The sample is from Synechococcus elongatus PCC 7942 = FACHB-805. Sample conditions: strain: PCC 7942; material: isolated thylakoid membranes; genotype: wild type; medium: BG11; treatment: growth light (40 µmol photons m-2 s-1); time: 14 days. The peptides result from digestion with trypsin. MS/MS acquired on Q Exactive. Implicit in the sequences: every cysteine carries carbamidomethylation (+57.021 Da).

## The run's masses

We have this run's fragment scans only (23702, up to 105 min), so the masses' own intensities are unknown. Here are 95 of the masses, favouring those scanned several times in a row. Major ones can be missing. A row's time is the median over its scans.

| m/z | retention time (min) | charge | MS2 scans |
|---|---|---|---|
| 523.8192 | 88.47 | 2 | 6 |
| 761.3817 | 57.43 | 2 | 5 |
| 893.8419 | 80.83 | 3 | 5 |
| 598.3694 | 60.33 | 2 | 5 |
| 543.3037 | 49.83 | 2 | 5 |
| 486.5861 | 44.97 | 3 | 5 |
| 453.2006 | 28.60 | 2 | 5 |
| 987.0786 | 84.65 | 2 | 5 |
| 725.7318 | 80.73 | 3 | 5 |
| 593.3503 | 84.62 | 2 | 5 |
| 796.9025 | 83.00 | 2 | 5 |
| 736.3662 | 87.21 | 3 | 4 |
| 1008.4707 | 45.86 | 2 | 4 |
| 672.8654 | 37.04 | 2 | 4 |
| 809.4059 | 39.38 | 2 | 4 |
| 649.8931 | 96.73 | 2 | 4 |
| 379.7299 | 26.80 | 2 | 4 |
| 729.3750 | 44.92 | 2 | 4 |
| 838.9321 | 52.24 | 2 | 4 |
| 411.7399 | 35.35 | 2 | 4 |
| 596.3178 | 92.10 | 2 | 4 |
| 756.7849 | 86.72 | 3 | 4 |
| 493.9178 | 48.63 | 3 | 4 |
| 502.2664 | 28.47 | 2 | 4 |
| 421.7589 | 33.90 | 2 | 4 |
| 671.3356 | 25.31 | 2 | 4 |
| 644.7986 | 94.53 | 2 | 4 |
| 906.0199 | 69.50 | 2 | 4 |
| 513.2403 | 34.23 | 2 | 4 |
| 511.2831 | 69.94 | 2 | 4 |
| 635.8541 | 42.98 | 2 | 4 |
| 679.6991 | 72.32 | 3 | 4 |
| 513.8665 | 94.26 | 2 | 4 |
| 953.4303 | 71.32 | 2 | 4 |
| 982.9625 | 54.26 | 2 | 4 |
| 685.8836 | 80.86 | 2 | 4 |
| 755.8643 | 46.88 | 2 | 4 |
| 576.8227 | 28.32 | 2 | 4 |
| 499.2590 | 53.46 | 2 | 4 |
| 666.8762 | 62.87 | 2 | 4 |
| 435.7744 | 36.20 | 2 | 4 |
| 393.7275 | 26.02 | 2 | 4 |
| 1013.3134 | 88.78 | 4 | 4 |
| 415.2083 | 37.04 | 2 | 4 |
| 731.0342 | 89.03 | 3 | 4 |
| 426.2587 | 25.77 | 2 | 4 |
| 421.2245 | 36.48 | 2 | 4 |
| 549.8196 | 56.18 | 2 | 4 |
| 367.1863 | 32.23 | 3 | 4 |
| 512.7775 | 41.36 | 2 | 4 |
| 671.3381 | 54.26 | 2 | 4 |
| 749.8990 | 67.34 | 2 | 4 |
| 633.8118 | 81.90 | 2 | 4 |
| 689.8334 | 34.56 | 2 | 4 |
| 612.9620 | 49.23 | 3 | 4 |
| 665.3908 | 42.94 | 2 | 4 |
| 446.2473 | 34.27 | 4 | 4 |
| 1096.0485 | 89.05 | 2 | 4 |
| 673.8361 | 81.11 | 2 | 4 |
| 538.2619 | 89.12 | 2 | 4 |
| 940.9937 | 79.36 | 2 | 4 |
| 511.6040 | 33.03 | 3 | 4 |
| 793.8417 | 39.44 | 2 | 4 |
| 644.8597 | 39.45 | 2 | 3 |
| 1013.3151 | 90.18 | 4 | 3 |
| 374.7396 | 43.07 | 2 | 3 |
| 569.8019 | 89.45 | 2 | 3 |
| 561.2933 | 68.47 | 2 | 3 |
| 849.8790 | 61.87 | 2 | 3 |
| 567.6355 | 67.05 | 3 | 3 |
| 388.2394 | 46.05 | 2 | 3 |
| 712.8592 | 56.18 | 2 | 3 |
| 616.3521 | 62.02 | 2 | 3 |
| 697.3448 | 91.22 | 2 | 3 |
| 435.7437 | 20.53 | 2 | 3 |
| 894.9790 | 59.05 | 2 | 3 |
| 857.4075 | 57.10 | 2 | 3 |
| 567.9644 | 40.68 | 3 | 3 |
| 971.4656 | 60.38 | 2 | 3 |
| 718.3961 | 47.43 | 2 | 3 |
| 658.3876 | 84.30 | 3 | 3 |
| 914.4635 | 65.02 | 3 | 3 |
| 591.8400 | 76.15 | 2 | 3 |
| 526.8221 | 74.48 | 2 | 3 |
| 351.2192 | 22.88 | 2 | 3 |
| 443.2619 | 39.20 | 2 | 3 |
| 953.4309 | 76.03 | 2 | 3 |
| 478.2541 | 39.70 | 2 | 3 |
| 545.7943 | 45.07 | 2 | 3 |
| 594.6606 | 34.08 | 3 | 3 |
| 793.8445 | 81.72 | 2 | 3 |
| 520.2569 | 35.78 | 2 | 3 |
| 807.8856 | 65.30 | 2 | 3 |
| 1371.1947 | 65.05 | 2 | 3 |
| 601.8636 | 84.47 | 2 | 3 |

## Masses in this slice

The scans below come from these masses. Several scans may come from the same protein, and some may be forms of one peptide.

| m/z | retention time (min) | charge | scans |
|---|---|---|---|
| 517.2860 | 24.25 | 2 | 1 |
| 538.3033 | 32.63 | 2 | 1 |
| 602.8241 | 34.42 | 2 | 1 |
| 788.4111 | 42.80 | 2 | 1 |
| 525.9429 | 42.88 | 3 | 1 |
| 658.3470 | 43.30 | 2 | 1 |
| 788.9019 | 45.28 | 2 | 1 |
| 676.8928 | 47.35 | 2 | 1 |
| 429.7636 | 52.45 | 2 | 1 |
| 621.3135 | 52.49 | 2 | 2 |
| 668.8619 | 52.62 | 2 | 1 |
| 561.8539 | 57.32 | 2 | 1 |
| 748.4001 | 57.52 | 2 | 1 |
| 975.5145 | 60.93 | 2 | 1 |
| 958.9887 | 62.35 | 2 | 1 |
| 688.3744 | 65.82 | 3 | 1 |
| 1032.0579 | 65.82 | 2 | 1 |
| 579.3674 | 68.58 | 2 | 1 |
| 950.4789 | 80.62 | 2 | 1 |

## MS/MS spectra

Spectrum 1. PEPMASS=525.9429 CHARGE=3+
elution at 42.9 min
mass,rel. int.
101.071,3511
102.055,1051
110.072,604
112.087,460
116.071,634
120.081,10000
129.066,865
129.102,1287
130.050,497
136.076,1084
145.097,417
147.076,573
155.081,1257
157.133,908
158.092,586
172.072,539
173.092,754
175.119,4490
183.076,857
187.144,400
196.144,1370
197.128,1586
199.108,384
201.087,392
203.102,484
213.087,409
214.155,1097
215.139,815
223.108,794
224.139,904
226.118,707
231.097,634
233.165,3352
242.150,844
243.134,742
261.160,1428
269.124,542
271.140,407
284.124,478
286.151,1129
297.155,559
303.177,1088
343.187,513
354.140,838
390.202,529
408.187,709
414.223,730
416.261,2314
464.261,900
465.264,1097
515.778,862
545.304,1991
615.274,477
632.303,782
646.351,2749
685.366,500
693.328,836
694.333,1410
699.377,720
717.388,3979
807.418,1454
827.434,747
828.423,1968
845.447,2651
Leading candidate: FLEANGVQATEIQR
ID confidence: very high
Labelled peaks:
ion	m/z
y1 +R	175.119
y2 +Q	303.177
y3 +I	416.261
y4 +E	545.304
y5 +T	646.351
y6 +A	717.388
y7 +Q	845.447
b2 +FL	261.160
b3 +E	390.202
b6 +ANG	632.303
y1-NH3	158.092
y2-NH3	286.151
y6-H2O	699.377
y7-H2O	827.434
y7-NH3	828.423
y7-H2O++	414.223
b6-NH3	615.274
a2	233.165
int(AT-CO)	145.097
int(AT-H2O)	155.081
int(NG)	172.072
int(AT)	173.092
int(EA-H2O)	183.076
int(EA)	201.087
int(TE-CO)	203.102
int(TE-H2O)	213.087
int(IQ-CO)	214.155
int(LE-CO)	215.139
int(TE)	231.097
int(IQ)	242.150
int(LE)	243.134
int(NGV)	271.140
imm Q	101.071
imm E	102.055
imm R-NH3	112.087
imm F	120.081

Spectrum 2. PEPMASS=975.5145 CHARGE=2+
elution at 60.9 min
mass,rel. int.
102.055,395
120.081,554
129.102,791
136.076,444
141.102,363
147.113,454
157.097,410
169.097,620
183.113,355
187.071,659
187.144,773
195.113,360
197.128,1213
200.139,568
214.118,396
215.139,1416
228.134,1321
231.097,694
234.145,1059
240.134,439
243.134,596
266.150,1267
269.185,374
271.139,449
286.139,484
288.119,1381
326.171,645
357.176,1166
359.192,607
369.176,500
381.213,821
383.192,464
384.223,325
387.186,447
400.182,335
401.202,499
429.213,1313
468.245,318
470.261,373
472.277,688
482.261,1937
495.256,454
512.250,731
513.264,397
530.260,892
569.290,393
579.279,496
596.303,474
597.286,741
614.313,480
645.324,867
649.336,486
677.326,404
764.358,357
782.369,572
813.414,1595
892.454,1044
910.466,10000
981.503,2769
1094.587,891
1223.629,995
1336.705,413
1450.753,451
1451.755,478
Leading candidate: LTEGVNLEIAPPAYTFSK
ID confidence: very high
Labelled peaks:
ion	m/z
y1 +K	147.113
y2 +S	234.145
y3 +F	381.213
y4 +T	482.261
y5 +Y	645.324
y7 +PA	813.414
y8 +P	910.466
y9 +A	981.503
y10 +I	1094.587
y11 +E	1223.629
y12 +L	1336.705
y13 +N	1450.753
b2 +LT	215.139
b4 +EG	401.202
b6 +VN	614.313
y1-H2O	129.102
y8-H2O	892.454
b2-H2O	197.128
b3-H2O	326.171
b4-H2O	383.192
b6-H2O	596.303
b6-NH3	597.286
a2	187.144
int(AP-CO)	141.102
int(GV)	157.097
int(AP)	169.097
int(EG)	187.071
int(PP)	195.113
int(NL-CO)	200.139
int(VN)	214.118
int(NL)	228.134
int(TE)	231.097
int(LE)	243.134
int(APP)	266.150
int(GVN)	271.139
int(EGV)	286.139
int(TEG)	288.119
int(NLE)	357.176
int(GVNL)	384.223
int(TEGV)	387.186
int(EGVN)	400.182
int(PPAY)	429.213
int(NLEI)	470.261
int(PPAYT)	530.260
int(PPAYTF)	677.326
imm E	102.055
imm F	120.081
imm Y	136.076
y13 M+1	1451.755

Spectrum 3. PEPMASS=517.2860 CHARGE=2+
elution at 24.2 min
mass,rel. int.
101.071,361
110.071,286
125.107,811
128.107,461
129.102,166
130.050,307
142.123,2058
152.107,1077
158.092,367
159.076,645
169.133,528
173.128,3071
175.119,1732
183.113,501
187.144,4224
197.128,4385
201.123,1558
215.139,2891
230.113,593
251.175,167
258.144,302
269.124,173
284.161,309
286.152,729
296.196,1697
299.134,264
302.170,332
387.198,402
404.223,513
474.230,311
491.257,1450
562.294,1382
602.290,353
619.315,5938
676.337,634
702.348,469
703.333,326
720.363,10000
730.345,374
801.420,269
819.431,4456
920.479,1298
Leading candidate: LTVTGASTQR
ID confidence: very high
Labelled peaks:
ion	m/z
y1 +R	175.119
y3 +TQ	404.223
y4 +S	491.257
y5 +A	562.294
y6 +G	619.315
y7 +T	720.363
y8 +V	819.431
y9 +T	920.479
b2 +LT	215.139
y1-NH3	158.092
y2-NH3	286.152
y3-NH3	387.198
y4-NH3	474.230
y6-NH3	602.290
y7-H2O	702.348
y7-NH3	703.333
y8-H2O	801.420
b2-H2O	197.128
b3-H2O	296.196
a2	187.144
int(TG)	159.076
int(TV-CO)	173.128
int(TV-H2O)	183.113
int(TV)	201.123
int(TQ)	230.113
int(VTG)	258.144
int(TVT-H2O)	284.161
int(TVT)	302.170
imm Q	101.071

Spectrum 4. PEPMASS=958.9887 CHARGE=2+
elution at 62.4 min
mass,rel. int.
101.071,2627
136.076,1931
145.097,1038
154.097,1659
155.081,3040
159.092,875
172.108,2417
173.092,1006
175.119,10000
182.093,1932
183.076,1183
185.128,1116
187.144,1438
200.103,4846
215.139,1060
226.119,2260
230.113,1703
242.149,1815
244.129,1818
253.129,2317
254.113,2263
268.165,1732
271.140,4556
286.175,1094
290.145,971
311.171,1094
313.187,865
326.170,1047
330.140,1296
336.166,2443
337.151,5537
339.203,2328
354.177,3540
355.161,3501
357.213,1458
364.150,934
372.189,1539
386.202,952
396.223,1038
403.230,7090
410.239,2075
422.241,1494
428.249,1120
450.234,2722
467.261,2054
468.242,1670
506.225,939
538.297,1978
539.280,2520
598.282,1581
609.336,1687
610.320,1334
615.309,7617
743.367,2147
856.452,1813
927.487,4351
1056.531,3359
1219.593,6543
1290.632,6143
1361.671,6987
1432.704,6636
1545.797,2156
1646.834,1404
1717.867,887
Leading candidate: QAATLAAAYEALQPDLDR
ID confidence: very high
Labelled peaks:
ion	m/z
y1 +R	175.119
y2 +D	290.145
y3 +L	403.230
y5 +PD	615.309
y6 +Q	743.367
y7 +L	856.452
y8 +A	927.487
y9 +E	1056.531
y10 +Y	1219.593
y11 +A	1290.632
y12 +A	1361.671
y13 +A	1432.704
y14 +L	1545.797
y15 +T	1646.834
y16 +A	1717.867
b2 +QA	200.103
b3 +A	271.140
b4 +T	372.189
y3-NH3	386.202
y5-NH3	598.282
b2-H2O	182.093
b2-NH3	183.076
b3-H2O	253.129
b3-NH3	254.113
b4-H2O	354.177
b4-NH3	355.161
b5-H2O	467.261
b5-NH3	468.242
b6-H2O	538.297
b6-NH3	539.280
b7-H2O	609.336
b7-NH3	610.320
a1	101.071
a2	172.108
int(AT-CO)	145.097
int(AT-H2O)	155.081
int(AT)	173.092
int(LA)	185.128
int(TL-CO)	187.144
int(TL)	215.139
int(QP)	226.119
int(LQ)	242.149
int(AAT)	244.129
int(ATL-H2O)	268.165
int(ATL)	286.175
int(ALQ)	313.187
int(PDL)	326.170
int(LQP)	339.203
int(AATL)	357.213
int(AYE)	364.150
int(ALQP)	410.239
imm Y	136.076

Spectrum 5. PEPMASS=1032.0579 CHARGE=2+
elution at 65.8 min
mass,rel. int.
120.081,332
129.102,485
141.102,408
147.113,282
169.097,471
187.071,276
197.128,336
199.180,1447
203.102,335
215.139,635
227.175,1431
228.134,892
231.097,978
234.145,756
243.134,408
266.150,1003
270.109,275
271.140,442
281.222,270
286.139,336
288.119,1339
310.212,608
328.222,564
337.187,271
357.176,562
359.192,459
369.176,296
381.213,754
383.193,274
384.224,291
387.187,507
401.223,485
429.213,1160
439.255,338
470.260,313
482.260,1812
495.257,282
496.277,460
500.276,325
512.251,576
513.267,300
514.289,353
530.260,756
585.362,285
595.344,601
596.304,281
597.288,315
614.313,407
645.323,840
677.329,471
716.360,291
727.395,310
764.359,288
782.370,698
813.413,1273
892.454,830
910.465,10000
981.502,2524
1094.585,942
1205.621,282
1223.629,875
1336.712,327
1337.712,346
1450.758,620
Compared with scan 2, the neutral mass is about 113.09 Da heavier. Recurring here: that scan's y5, y7, y8, y9, y10, y11, y12 and y13. Moved by the same mass: scan 2's b2 to 328.222 (b3 here), b4 to 514.289 (b5 here), b6 to 727.395 (b7 here).
Leading candidate: LLTEGVNLEIAPPAYTFSK
ID confidence: very high
Labelled peaks:
ion	m/z
y1 +K	147.113
y2 +S	234.145
y3 +F	381.213
y4 +T	482.260
y5 +Y	645.323
y6 +A	716.360
y7 +P	813.413
y8 +P	910.465
y9 +A	981.502
y10 +I	1094.585
y11 +E	1223.629
y12 +L	1336.712
y13 +N	1450.758
b2 +LL	227.175
b3 +T	328.222
b5 +EG	514.289
b7 +VN	727.395
y1-H2O	129.102
y8-H2O	892.454
y11-H2O	1205.621
b3-H2O	310.212
b4-H2O	439.255
b5-H2O	496.277
b6-H2O	595.344
a2	199.180
int(AP-CO)	141.102
int(AP)	169.097
int(EG)	187.071
int(LT-H2O)	197.128
int(TE-CO)	203.102
int(LT)	215.139
int(NL)	228.134
int(TE)	231.097
int(LE)	243.134
int(APP)	266.150
int(TEG-H2O)	270.109
int(GVN)	271.140
int(EGV)	286.139
int(TEG)	288.119
int(APPA)	337.187
int(NLE)	357.176
int(GVNL)	384.224
int(TEGV)	387.187
int(PPAY)	429.213
int(NLEI)	470.260
int(PPAYT)	530.260
int(PPAYTF)	677.329
imm F	120.081
y12 M+1	1337.712

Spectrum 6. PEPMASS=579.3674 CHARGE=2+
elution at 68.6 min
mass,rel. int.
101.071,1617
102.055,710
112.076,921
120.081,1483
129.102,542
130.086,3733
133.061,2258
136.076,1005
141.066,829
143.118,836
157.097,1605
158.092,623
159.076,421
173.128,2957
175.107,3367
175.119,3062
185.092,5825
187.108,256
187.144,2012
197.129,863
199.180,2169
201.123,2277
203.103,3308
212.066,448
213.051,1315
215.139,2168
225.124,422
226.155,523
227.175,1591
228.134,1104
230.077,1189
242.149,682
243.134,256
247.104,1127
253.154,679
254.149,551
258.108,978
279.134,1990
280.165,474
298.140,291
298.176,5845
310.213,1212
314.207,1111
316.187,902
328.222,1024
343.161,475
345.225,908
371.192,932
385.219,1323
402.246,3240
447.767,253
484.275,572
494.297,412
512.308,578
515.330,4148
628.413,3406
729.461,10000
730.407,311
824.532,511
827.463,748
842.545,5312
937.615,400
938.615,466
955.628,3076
Leading candidate: TTLLTLIGGLR
ID confidence: very high
Labelled peaks:
ion	m/z
y1 +R	175.119
y3 +GL	345.225
y4 +G	402.246
y5 +I	515.330
y6 +L	628.413
y7 +T	729.461
y8 +L	842.545
y9 +L	955.628
b2 +TT	203.103
b3 +L	316.187
y1-NH3	158.092
y4-NH3	385.219
y8-H2O	824.532
y9-H2O	937.615
b2-H2O	185.092
b3-H2O	298.176
b5-H2O	512.308
a2	175.107
int(TL-CO)	187.144
int(TL-H2O)	197.129
int(LL-CO)	199.180
int(TL)	215.139
int(LL)	227.175
int(IGG)	228.134
int(TLL-H2O)	310.213
int(TLL)	328.222
y9-H2O M+1	938.615

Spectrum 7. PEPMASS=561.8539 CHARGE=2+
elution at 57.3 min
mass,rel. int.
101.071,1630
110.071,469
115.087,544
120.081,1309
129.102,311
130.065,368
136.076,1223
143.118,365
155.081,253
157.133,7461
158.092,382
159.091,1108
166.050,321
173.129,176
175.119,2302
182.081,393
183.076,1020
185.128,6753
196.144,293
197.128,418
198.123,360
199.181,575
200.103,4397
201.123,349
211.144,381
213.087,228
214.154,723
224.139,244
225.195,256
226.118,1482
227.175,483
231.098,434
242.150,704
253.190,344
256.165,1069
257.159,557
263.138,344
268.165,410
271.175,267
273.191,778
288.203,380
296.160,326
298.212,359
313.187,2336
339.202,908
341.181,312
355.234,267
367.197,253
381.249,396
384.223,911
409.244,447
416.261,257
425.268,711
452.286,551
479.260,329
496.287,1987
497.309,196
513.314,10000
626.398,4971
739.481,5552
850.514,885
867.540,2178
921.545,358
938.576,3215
Leading candidate: ALAQLLPQLR
ID confidence: very high
Labelled peaks:
ion	m/z
y1 +R	175.119
y2 +L	288.203
y3 +Q	416.261
y4 +P	513.314
y5 +L	626.398
y6 +L	739.481
y7 +Q	867.540
y8 +A	938.576
b2 +AL	185.128
b3 +A	256.165
b4 +Q	384.223
b5 +L	497.309
y1-NH3	158.092
y2-NH3	271.175
y4-NH3	496.287
y7-NH3	850.514
y8-NH3	921.545
b4-NH3	367.197
a2	157.133
int(PQ-CO)	198.123
int(LL-CO)	199.181
int(AQ)	200.103
int(LP)	211.144
int(QL-CO)	214.154
int(PQ)	226.118
int(LL)	227.175
int(QL)	242.150
int(LAQ)	313.187
int(LPQ)	339.202
int(QLL)	355.234
int(QLLP)	452.286
imm Q	101.071

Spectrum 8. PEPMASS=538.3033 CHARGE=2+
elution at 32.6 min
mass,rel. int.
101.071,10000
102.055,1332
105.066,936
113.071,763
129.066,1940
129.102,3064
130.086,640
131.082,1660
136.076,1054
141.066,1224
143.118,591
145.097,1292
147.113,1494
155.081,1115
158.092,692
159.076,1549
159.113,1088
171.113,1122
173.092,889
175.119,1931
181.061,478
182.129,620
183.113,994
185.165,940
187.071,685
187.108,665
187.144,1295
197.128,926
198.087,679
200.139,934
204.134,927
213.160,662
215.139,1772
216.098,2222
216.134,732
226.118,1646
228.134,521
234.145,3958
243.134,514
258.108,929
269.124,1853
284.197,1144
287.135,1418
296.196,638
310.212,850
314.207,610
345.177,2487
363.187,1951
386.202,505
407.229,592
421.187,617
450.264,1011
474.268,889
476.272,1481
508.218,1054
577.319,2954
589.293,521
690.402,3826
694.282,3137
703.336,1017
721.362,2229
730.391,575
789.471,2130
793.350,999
Leading candidate: ASQVLTIESK
ID confidence: very high
Labelled peaks:
ion	m/z
y1 +K	147.113
y2 +S	234.145
y3 +E	363.187
y4 +I	476.272
y5 +T	577.319
y6 +L	690.402
y7 +V	789.471
b2 +AS	159.076
b3 +Q	287.135
b4 +V	386.202
y1-H2O	129.102
y1-NH3	130.086
y2-H2O	216.134
y3-H2O	345.177
y8-H2O++	450.264
b2-H2O	141.066
b3-H2O	269.124
a2	131.082
int(VLT-H2O)	296.196
int(VLT)	314.207
imm Q	101.071
imm E	102.055

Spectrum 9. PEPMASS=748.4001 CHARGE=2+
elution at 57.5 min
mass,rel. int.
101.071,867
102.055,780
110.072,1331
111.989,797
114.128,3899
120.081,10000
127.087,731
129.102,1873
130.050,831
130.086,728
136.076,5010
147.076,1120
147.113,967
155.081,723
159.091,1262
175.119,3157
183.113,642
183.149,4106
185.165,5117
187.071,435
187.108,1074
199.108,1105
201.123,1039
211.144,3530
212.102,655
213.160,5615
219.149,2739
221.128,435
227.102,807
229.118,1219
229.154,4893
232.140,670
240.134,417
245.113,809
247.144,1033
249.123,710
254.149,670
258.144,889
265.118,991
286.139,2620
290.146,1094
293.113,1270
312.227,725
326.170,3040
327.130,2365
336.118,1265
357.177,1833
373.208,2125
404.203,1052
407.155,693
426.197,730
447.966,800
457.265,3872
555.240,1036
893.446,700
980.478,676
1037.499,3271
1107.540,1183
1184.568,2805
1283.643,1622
Leading candidate: IVVFGSSQFLQDR
ID confidence: high
Labelled peaks:
ion	m/z
y1 +R	175.119
y2 +D	290.146
y7	893.446
y8 +S	980.478
y9 +G	1037.499
y10 +F	1184.568
y11 +V	1283.643
b2 +IV	213.160
b3 +V	312.227
a2	185.165
int(LQD)	357.177
imm Q	101.071
imm F	120.081

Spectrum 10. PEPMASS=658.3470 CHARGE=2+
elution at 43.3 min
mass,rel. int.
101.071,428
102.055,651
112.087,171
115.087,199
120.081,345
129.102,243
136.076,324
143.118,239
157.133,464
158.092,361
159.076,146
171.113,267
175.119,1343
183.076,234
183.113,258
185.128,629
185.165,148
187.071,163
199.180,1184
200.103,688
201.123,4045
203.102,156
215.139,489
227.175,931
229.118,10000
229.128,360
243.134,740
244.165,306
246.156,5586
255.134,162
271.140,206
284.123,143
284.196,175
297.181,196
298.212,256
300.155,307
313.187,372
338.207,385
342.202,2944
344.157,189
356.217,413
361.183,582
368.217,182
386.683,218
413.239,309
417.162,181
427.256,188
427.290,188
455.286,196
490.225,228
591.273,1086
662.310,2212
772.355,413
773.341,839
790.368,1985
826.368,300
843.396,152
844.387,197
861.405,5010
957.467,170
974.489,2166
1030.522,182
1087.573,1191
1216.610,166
Leading candidate: VELLAQATEDAR
ID confidence: very high
Labelled peaks:
ion	m/z
y1 +R	175.119
y2 +A	246.156
y3 +D	361.183
y4 +E	490.225
y5 +T	591.273
y6 +A	662.310
y7 +Q	790.368
y8 +A	861.405
y9 +L	974.489
y10 +L	1087.573
y11 +E	1216.610
b2 +VE	229.118
b3 +L	342.202
b4 +L	455.286
y1-NH3	158.092
y2-NH3	229.128
y3-NH3	344.157
y7-H2O	772.355
y7-NH3	773.341
y7-H2O++	386.683
y8-H2O	843.396
y9-NH3	957.467
a2	201.123
a4	427.290
int(LA-CO)	157.133
int(DA-CO)	159.076
int(LA)	185.128
int(DA)	187.071
int(LL-CO)	199.180
int(AQ)	200.103
int(EL-CO)	215.139
int(LL)	227.175
int(EL)	243.134
int(AQA)	271.140
int(LLA)	298.212
int(LAQ)	313.187
int(ELL-H2O)	338.207
int(ELL)	356.217
int(ATED)	417.162
int(ELLA)	427.256
imm Q	101.071
imm E	102.055
imm R-NH3	112.087

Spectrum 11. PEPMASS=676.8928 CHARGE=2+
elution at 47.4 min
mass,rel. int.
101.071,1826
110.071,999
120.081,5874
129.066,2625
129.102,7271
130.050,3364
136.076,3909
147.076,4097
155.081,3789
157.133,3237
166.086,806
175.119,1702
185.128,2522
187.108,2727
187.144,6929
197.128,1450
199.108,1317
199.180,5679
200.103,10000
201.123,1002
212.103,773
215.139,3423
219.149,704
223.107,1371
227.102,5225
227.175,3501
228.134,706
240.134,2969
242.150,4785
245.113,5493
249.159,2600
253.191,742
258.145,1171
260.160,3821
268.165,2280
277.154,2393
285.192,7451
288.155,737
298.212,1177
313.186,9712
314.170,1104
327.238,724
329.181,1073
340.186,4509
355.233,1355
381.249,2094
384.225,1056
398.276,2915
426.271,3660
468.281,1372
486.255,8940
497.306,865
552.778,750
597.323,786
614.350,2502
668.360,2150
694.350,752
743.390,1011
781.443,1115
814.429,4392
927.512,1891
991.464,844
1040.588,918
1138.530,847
Leading candidate: AGAILIAEKPEIQ
ID confidence: very high
Labelled peaks:
ion	m/z
y1 +Q	147.076
y2 +I	260.160
y4 +PE	486.255
y5 +K	614.350
y6 +E	743.390
y7 +A	814.429
y8 +I	927.512
y9 +L	1040.588
b2 +AG	129.066
b3 +A	200.103
b4 +I	313.186
b5 +L	426.271
y1-NH3	130.050
y2-H2O	242.150
y5-NH3	597.323
a2	101.071
a4	285.192
a5	398.276
int(AIL)	298.212
int(IAE)	314.170
int(AEK)	329.181
int(PEI)	340.186
int(GAIL)	355.233
int(KPEI)	468.281

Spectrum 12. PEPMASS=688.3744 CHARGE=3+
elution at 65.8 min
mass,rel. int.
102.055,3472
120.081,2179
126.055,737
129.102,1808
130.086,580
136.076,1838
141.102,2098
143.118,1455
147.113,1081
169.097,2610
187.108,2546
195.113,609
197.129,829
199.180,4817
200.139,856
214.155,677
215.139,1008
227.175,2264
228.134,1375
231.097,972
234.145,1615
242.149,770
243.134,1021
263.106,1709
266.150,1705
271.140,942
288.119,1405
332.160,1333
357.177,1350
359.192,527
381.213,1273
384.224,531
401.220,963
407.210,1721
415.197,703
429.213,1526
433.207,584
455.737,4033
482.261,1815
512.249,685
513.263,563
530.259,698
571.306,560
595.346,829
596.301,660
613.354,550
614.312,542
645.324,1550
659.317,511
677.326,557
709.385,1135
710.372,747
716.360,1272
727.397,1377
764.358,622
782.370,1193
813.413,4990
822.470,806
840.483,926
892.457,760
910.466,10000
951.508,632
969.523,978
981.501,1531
The same neutral mass as scan 5, at another charge and at about the same time. The peaks in common include scan 5's y2, y3, y4, y5, y6, y7, y8 and y9.
Leading candidate: LLTEGVNLEIAPPAYTFSK
ID confidence: very high
Labelled peaks:
ion	m/z
y1 +K	147.113
y2 +S	234.145
y3 +F	381.213
y4 +T	482.261
y5 +Y	645.324
y6 +A	716.360
y7 +P	813.413
y7++	407.210
y8 +P	910.466
y8++	455.737
y9 +A	981.501
b2 +LL	227.175
b6	613.354
b7 +N	727.397
b8 +L	840.483
b9 +E	969.523
y1-H2O	129.102
y1-NH3	130.086
y8-H2O	892.457
b6-H2O	595.346
b7-H2O	709.385
b7-NH3	710.372
b8-H2O	822.470
b9-H2O	951.508
a2	199.180
int(AP-CO)	141.102
int(AP)	169.097
int(PP)	195.113
int(LT-H2O)	197.129
int(NL-CO)	200.139
int(LT)	215.139
int(NL)	228.134
int(TE)	231.097
int(LE)	243.134
int(APP)	266.150
int(GVN)	271.140
int(TEG)	288.119
int(PAY)	332.160
int(NLE)	357.177
int(GVNL)	384.224
int(PPAY)	429.213
int(PAYT)	433.207
int(PPAYT)	530.259
int(PPAYTF)	677.326
imm E	102.055
imm F	120.081
imm Y	136.076

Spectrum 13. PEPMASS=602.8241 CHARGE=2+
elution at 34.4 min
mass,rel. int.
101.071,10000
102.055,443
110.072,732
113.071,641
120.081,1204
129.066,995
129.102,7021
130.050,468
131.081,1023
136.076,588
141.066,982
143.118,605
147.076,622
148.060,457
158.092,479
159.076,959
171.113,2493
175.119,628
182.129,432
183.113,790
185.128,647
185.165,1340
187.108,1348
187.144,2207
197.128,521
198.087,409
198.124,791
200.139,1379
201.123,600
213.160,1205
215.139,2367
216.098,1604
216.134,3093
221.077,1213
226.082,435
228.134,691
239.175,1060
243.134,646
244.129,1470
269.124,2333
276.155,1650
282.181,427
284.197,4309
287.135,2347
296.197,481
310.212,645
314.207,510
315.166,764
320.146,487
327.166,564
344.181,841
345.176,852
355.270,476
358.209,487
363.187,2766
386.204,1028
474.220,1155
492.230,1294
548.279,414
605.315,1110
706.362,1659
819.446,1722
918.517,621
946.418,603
Relative to scan 8, the neutral mass is about 129.04 Da heavier. The peaks in common include scan 8's b2, b3 and b4. Moved by the same mass: that scan's y1 to 276.155 (y2 here), y2 to 363.187 (y3 here), y3 to 492.230 (y4 here), y4 to 605.315 (y5 here), y5 to 706.362 (y6 here).
Leading candidate: ASQVLTIESKE
ID confidence: very high
Labelled peaks:
ion	m/z
y1 +E	148.060
y2 +K	276.155
y3 +S	363.187
y4 +E	492.230
y5 +I	605.315
y6 +T	706.362
y7 +L	819.446
y8 +V	918.517
b2 +AS	159.076
b3 +Q	287.135
b4 +V	386.204
y1-H2O	130.050
y3-H2O	345.176
y4-H2O	474.220
b2-H2O	141.066
b3-H2O	269.124
a2	131.081
a4	358.209
int(VLT-H2O)	296.197
int(VLT)	314.207
int(SQV)	315.166
int(TIE)	344.181
imm Q	101.071
imm E	102.055

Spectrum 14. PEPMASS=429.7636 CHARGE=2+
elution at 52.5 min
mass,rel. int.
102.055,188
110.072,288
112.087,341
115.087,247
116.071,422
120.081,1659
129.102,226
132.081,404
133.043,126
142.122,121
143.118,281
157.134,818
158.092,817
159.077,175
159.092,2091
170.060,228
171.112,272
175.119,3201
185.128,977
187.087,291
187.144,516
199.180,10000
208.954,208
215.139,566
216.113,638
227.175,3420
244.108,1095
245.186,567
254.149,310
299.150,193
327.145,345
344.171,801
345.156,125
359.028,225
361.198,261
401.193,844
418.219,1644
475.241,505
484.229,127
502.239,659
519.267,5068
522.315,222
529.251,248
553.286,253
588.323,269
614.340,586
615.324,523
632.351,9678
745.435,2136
Leading candidate: LLLTGWR
ID confidence: very high
Labelled peaks:
ion	m/z
y1 +R	175.119
y2 +W	361.198
y3 +G	418.219
y4 +T	519.267
y5 +L	632.351
y6 +L	745.435
b2 +LL	227.175
y1-NH3	158.092
y2-NH3	344.171
y3-NH3	401.193
y4-NH3	502.239
y5-H2O	614.340
y5-NH3	615.324
a2	199.180
int(TG)	159.077
int(LT-CO)	187.144
int(LT)	215.139
int(GW-CO)	216.113
int(GW)	244.108
int(TGW-H2O)	327.145
int(TGW)	345.156
imm R-NH3	112.087
imm W	159.092

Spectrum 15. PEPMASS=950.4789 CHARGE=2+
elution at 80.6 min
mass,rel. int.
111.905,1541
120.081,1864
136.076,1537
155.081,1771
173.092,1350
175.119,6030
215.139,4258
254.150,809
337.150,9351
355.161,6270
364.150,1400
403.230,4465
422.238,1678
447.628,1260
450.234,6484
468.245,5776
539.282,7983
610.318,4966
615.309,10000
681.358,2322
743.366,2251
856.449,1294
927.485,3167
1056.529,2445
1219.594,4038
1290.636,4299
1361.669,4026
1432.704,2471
Compared with scan 4, the neutral mass is about 17.02 Da lighter. The peaks in common include scan 4's y6, y7, y8, y9, y10, y11, y12 and y13. Shifted by that mass: that scan's b4 to 355.161.
Leading candidate: (pyro)-QAATLAAAYEALQPDLDR
ID confidence: very high
Labelled peaks:
ion	m/z
y1 +R	175.119
y3 +LD	403.230
y5 +PD	615.309
y6 +Q	743.366
y7 +L	856.449
y8 +A	927.485
y9 +E	1056.529
y10 +Y	1219.594
y11 +A	1290.636
y12 +A	1361.669
y13 +A	1432.704
b4	355.161
b5 +L	468.245
b6 +A	539.282
b7 +A	610.318
b8 +A	681.358
b4-H2O	337.150
b5-H2O	450.234
a2	155.081
int(AT)	173.092
int(TL)	215.139
int(AYE)	364.150
imm Y	136.076

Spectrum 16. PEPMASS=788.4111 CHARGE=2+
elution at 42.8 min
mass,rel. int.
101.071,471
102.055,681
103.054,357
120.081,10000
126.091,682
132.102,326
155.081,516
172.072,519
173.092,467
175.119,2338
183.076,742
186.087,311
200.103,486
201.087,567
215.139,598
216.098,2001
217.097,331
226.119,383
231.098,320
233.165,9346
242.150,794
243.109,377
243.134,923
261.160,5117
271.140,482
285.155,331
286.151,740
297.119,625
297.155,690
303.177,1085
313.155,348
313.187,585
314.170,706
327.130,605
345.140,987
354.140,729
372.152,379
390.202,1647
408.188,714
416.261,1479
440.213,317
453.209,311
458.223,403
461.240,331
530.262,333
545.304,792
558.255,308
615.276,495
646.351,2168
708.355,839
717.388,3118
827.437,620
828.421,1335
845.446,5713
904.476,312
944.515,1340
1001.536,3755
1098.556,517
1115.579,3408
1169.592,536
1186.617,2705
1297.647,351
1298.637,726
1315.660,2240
Same neutral mass as scan 1, at another charge and at about the same time. Recurring here: that scan's b3, y1, y2, y3, y4, y5, y6 and y7.
Leading candidate: FLEANGVQATEIQR
ID confidence: very high
Labelled peaks:
ion	m/z
y1 +R	175.119
y2 +Q	303.177
y3 +I	416.261
y4 +E	545.304
y5 +T	646.351
y6 +A	717.388
y7 +Q	845.446
y8 +V	944.515
y9 +G	1001.536
y10 +N	1115.579
y11 +A	1186.617
y12 +E	1315.660
b2 +FL	261.160
b3 +E	390.202
b4 +A	461.240
y2-NH3	286.151
y7-H2O	827.437
y7-NH3	828.421
y10-NH3	1098.556
y11-NH3	1169.592
y12-H2O	1297.647
y12-NH3	1298.637
b5-NH3	558.255
b6-NH3	615.276
a2	233.165
int(AT-H2O)	155.081
int(NG)	172.072
int(AT)	173.092
int(EA-H2O)	183.076
int(AN)	186.087
int(QA)	200.103
int(EA)	201.087
int(LE-CO)	215.139
int(TE)	231.098
int(IQ)	242.150
int(ANG)	243.109
int(LE)	243.134
int(NGV)	271.140
int(GVQ)	285.155
int(LEA)	314.170
int(EANG)	372.152
imm Q	101.071
imm E	102.055
imm F	120.081

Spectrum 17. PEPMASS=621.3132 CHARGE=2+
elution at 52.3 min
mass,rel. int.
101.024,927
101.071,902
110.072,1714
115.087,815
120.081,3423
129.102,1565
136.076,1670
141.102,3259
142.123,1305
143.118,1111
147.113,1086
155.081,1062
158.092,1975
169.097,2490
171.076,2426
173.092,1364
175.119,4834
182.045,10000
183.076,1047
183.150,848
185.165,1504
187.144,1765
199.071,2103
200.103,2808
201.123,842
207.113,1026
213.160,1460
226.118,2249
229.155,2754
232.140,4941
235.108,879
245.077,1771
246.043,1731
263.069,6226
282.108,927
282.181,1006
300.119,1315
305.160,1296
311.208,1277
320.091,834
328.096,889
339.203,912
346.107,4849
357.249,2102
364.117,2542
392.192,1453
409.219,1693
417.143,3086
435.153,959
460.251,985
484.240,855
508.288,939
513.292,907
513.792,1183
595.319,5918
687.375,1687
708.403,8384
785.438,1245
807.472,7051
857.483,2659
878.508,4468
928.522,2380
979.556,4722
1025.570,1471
Leading candidate: DM(ox)TAVISVSFR
ID confidence: very high
Labelled peaks:
ion	m/z
y1 +R	175.119
y3 +SF	409.219
y4 +V	508.288
y5 +S	595.319
y6 +I	708.403
y7 +V	807.472
y8 +A	878.508
y9 +T	979.556
b2 +DM(ox)	263.069
b3 +T	364.117
b4 +A	435.153
y1-NH3	158.092
y2-NH3	305.160
y3-NH3	392.192
b2-CH4SO	199.071
b3-CH4SO	300.119
b3-H2O	346.107
b4-H2O	417.143
int(TA-H2O)	155.081
int(TA)	173.092
int(VI-CO)	185.165
int(IS)	201.123
int(SF-CO)	207.113
int(VI)	213.160
int(SF)	235.108
imm F	120.081

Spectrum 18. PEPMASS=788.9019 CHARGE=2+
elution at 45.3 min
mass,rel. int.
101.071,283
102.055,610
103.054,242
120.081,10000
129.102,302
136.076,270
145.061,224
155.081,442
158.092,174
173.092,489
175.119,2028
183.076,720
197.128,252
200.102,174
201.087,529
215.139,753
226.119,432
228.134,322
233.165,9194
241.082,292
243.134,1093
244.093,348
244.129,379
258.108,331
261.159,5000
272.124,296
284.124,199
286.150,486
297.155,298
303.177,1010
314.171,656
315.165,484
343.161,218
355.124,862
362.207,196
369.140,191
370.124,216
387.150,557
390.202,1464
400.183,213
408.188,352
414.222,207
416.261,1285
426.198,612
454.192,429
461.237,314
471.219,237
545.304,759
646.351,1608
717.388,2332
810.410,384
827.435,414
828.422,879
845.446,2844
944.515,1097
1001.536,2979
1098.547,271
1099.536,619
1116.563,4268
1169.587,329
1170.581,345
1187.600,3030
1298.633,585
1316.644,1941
Compared with scan 16, the neutral mass is about 0.98 Da heavier. The peaks in common include that scan's y2, y3, y4, y5, y6, y7, y8 and y9. Shifted by that mass: scan 16's y10 to 1116.563, y11 to 1187.600, y12 to 1316.644.
Leading candidate: FLEAN(deam)GVQATEIQR
ID confidence: very high
Labelled peaks:
ion	m/z
y1 +R	175.119
y2 +Q	303.177
y3 +I	416.261
y4 +E	545.304
y5 +T	646.351
y6 +A	717.388
y7 +Q	845.446
y8 +V	944.515
y9 +G	1001.536
y10 +N(deam)	1116.563
y11 +A	1187.600
y12 +E	1316.644
b2 +FL	261.159
b3 +E	390.202
b4 +A	461.237
y1-NH3	158.092
y2-NH3	286.150
y7-H2O	827.435
y7-NH3	828.422
y7-H2O++	414.222
y10-H2O	1098.547
y10-NH3	1099.536
y11-H2O	1169.587
y11-NH3	1170.581
y12-H2O	1298.633
a2	233.165
a3	362.207
int(AT-H2O)	155.081
int(AT)	173.092
int(EA-H2O)	183.076
int(QA)	200.102
int(EA)	201.087
int(LE-CO)	215.139
int(VQ)	228.134
int(LE)	243.134
int(AN(deam)G)	244.093
int(N(deam)GV)	272.124
int(LEA)	314.171
int(AN(deam)GV)	343.161
int(N(deam)GVQ)	400.183
imm Q	101.071
imm E	102.055
imm F	120.081

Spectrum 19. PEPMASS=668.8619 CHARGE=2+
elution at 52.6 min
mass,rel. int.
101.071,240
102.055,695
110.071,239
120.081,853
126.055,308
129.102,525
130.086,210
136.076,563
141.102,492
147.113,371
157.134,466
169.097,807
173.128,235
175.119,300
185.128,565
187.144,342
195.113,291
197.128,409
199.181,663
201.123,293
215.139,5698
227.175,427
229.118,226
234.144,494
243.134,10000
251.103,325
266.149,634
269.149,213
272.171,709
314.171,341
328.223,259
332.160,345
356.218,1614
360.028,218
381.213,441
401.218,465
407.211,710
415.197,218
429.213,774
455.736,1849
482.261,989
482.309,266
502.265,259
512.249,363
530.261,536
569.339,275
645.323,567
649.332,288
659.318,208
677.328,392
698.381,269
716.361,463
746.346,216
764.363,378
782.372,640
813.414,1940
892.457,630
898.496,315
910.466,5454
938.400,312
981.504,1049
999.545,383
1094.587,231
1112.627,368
Relative to scan 2, the neutral mass is about 613.31 Da lighter. The peaks in common include that scan's y2, y3, y4, y5, y7, y8, y9 and y10.
Leading candidate: LEIAPPAYTFSK
ID confidence: very high
Labelled peaks:
ion	m/z
y1 +K	147.113
y2 +S	234.144
y3 +F	381.213
y4 +T	482.261
y5 +Y	645.323
y6 +A	716.361
y7 +P	813.414
y7++	407.211
y8 +P	910.466
y8++	455.736
y9 +A	981.504
y10 +I	1094.587
b2 +LE	243.134
b3 +I	356.218
y1-H2O	129.102
y1-NH3	130.086
y8-H2O	892.457
a2	215.139
a3	328.223
int(AP-CO)	141.102
int(IA-CO)	157.134
int(AP)	169.097
int(IA)	185.128
int(PP)	195.113
int(APP)	266.149
int(EIA)	314.171
int(PAY)	332.160
int(PPAY)	429.213
int(PPAYT)	530.261
int(PPAYTF)	677.328
imm E	102.055
imm F	120.081
imm Y	136.076

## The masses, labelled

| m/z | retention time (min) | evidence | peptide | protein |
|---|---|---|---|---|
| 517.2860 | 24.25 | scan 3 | LTVTGASTQR | SIMPL domain-containing protein (Q31KR3) |
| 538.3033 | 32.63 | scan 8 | ASQVLTIESK | SIMPL domain-containing protein (Q31KR3) |
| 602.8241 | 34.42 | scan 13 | ASQVLTIESKE | SIMPL domain-containing protein (Q31KR3) |
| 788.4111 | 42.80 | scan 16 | FLEANGVQATEIQR | SIMPL domain-containing protein (Q31KR3) |
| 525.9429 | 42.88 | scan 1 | FLEANGVQATEIQR | SIMPL domain-containing protein (Q31KR3) |
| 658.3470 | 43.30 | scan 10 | VELLAQATEDAR | SIMPL domain-containing protein (Q31KR3) |
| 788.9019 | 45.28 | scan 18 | FLEAN(deam)GVQATEIQR | SIMPL domain-containing protein (Q31KR3) |
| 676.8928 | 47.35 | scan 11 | AGAILIAEKPEIQ | ABC-type uncharacterized transport system domain-containing protein (Q31S71) |
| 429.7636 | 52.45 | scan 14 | LLLTGWR | ABC-type uncharacterized transport system domain-containing protein (Q31S71) |
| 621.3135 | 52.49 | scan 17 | DM(ox)TAVISVSFR | SIMPL domain-containing protein (Q31KR3) |
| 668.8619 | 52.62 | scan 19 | LEIAPPAYTFSK | SIMPL domain-containing protein (Q31KR3) |
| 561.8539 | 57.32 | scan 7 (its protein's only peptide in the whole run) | ALAQLLPQLR | dITP/XTP pyrophosphatase (Q31NS3) (rests on one peptide) |
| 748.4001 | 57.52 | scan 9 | IVVFGSSQFLQDR | ABC-type uncharacterized transport system domain-containing protein (Q31S71) |
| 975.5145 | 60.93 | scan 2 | LTEGVNLEIAPPAYTFSK | SIMPL domain-containing protein (Q31KR3) |
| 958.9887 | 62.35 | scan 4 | QAATLAAAYEALQPDLDR | SIMPL domain-containing protein (Q31KR3) |
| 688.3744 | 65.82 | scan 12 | LLTEGVNLEIAPPAYTFSK | SIMPL domain-containing protein (Q31KR3) |
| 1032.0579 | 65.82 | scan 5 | LLTEGVNLEIAPPAYTFSK | SIMPL domain-containing protein (Q31KR3) |
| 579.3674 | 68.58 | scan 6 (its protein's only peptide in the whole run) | TTLLTLIGGLR | ATPase (Q31QS3) (rests on one peptide) |
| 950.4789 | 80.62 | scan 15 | (pyro)-QAATLAAAYEALQPDLDR | SIMPL domain-containing protein (Q31KR3) |

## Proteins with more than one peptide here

- Scans 1, 2, 3, 4, 5, 8, 10, 12, 13, 15, 16, 17, 18 and 19: 10 peptides of SIMPL domain-containing protein (Synpcc7942_2326, Q31KR3). These scans cover residues 46-55, 70-87, 91-104, 130-140, 154-172, 178-189 and 238-248 of its 250 residues.
- Scans 9, 11 and 14: 3 peptides of ABC-type uncharacterized transport system domain-containing protein (Synpcc7942_0066, Q31S71). These scans cover residues 355-367, 417-429 and 467-473 of its 504 residues.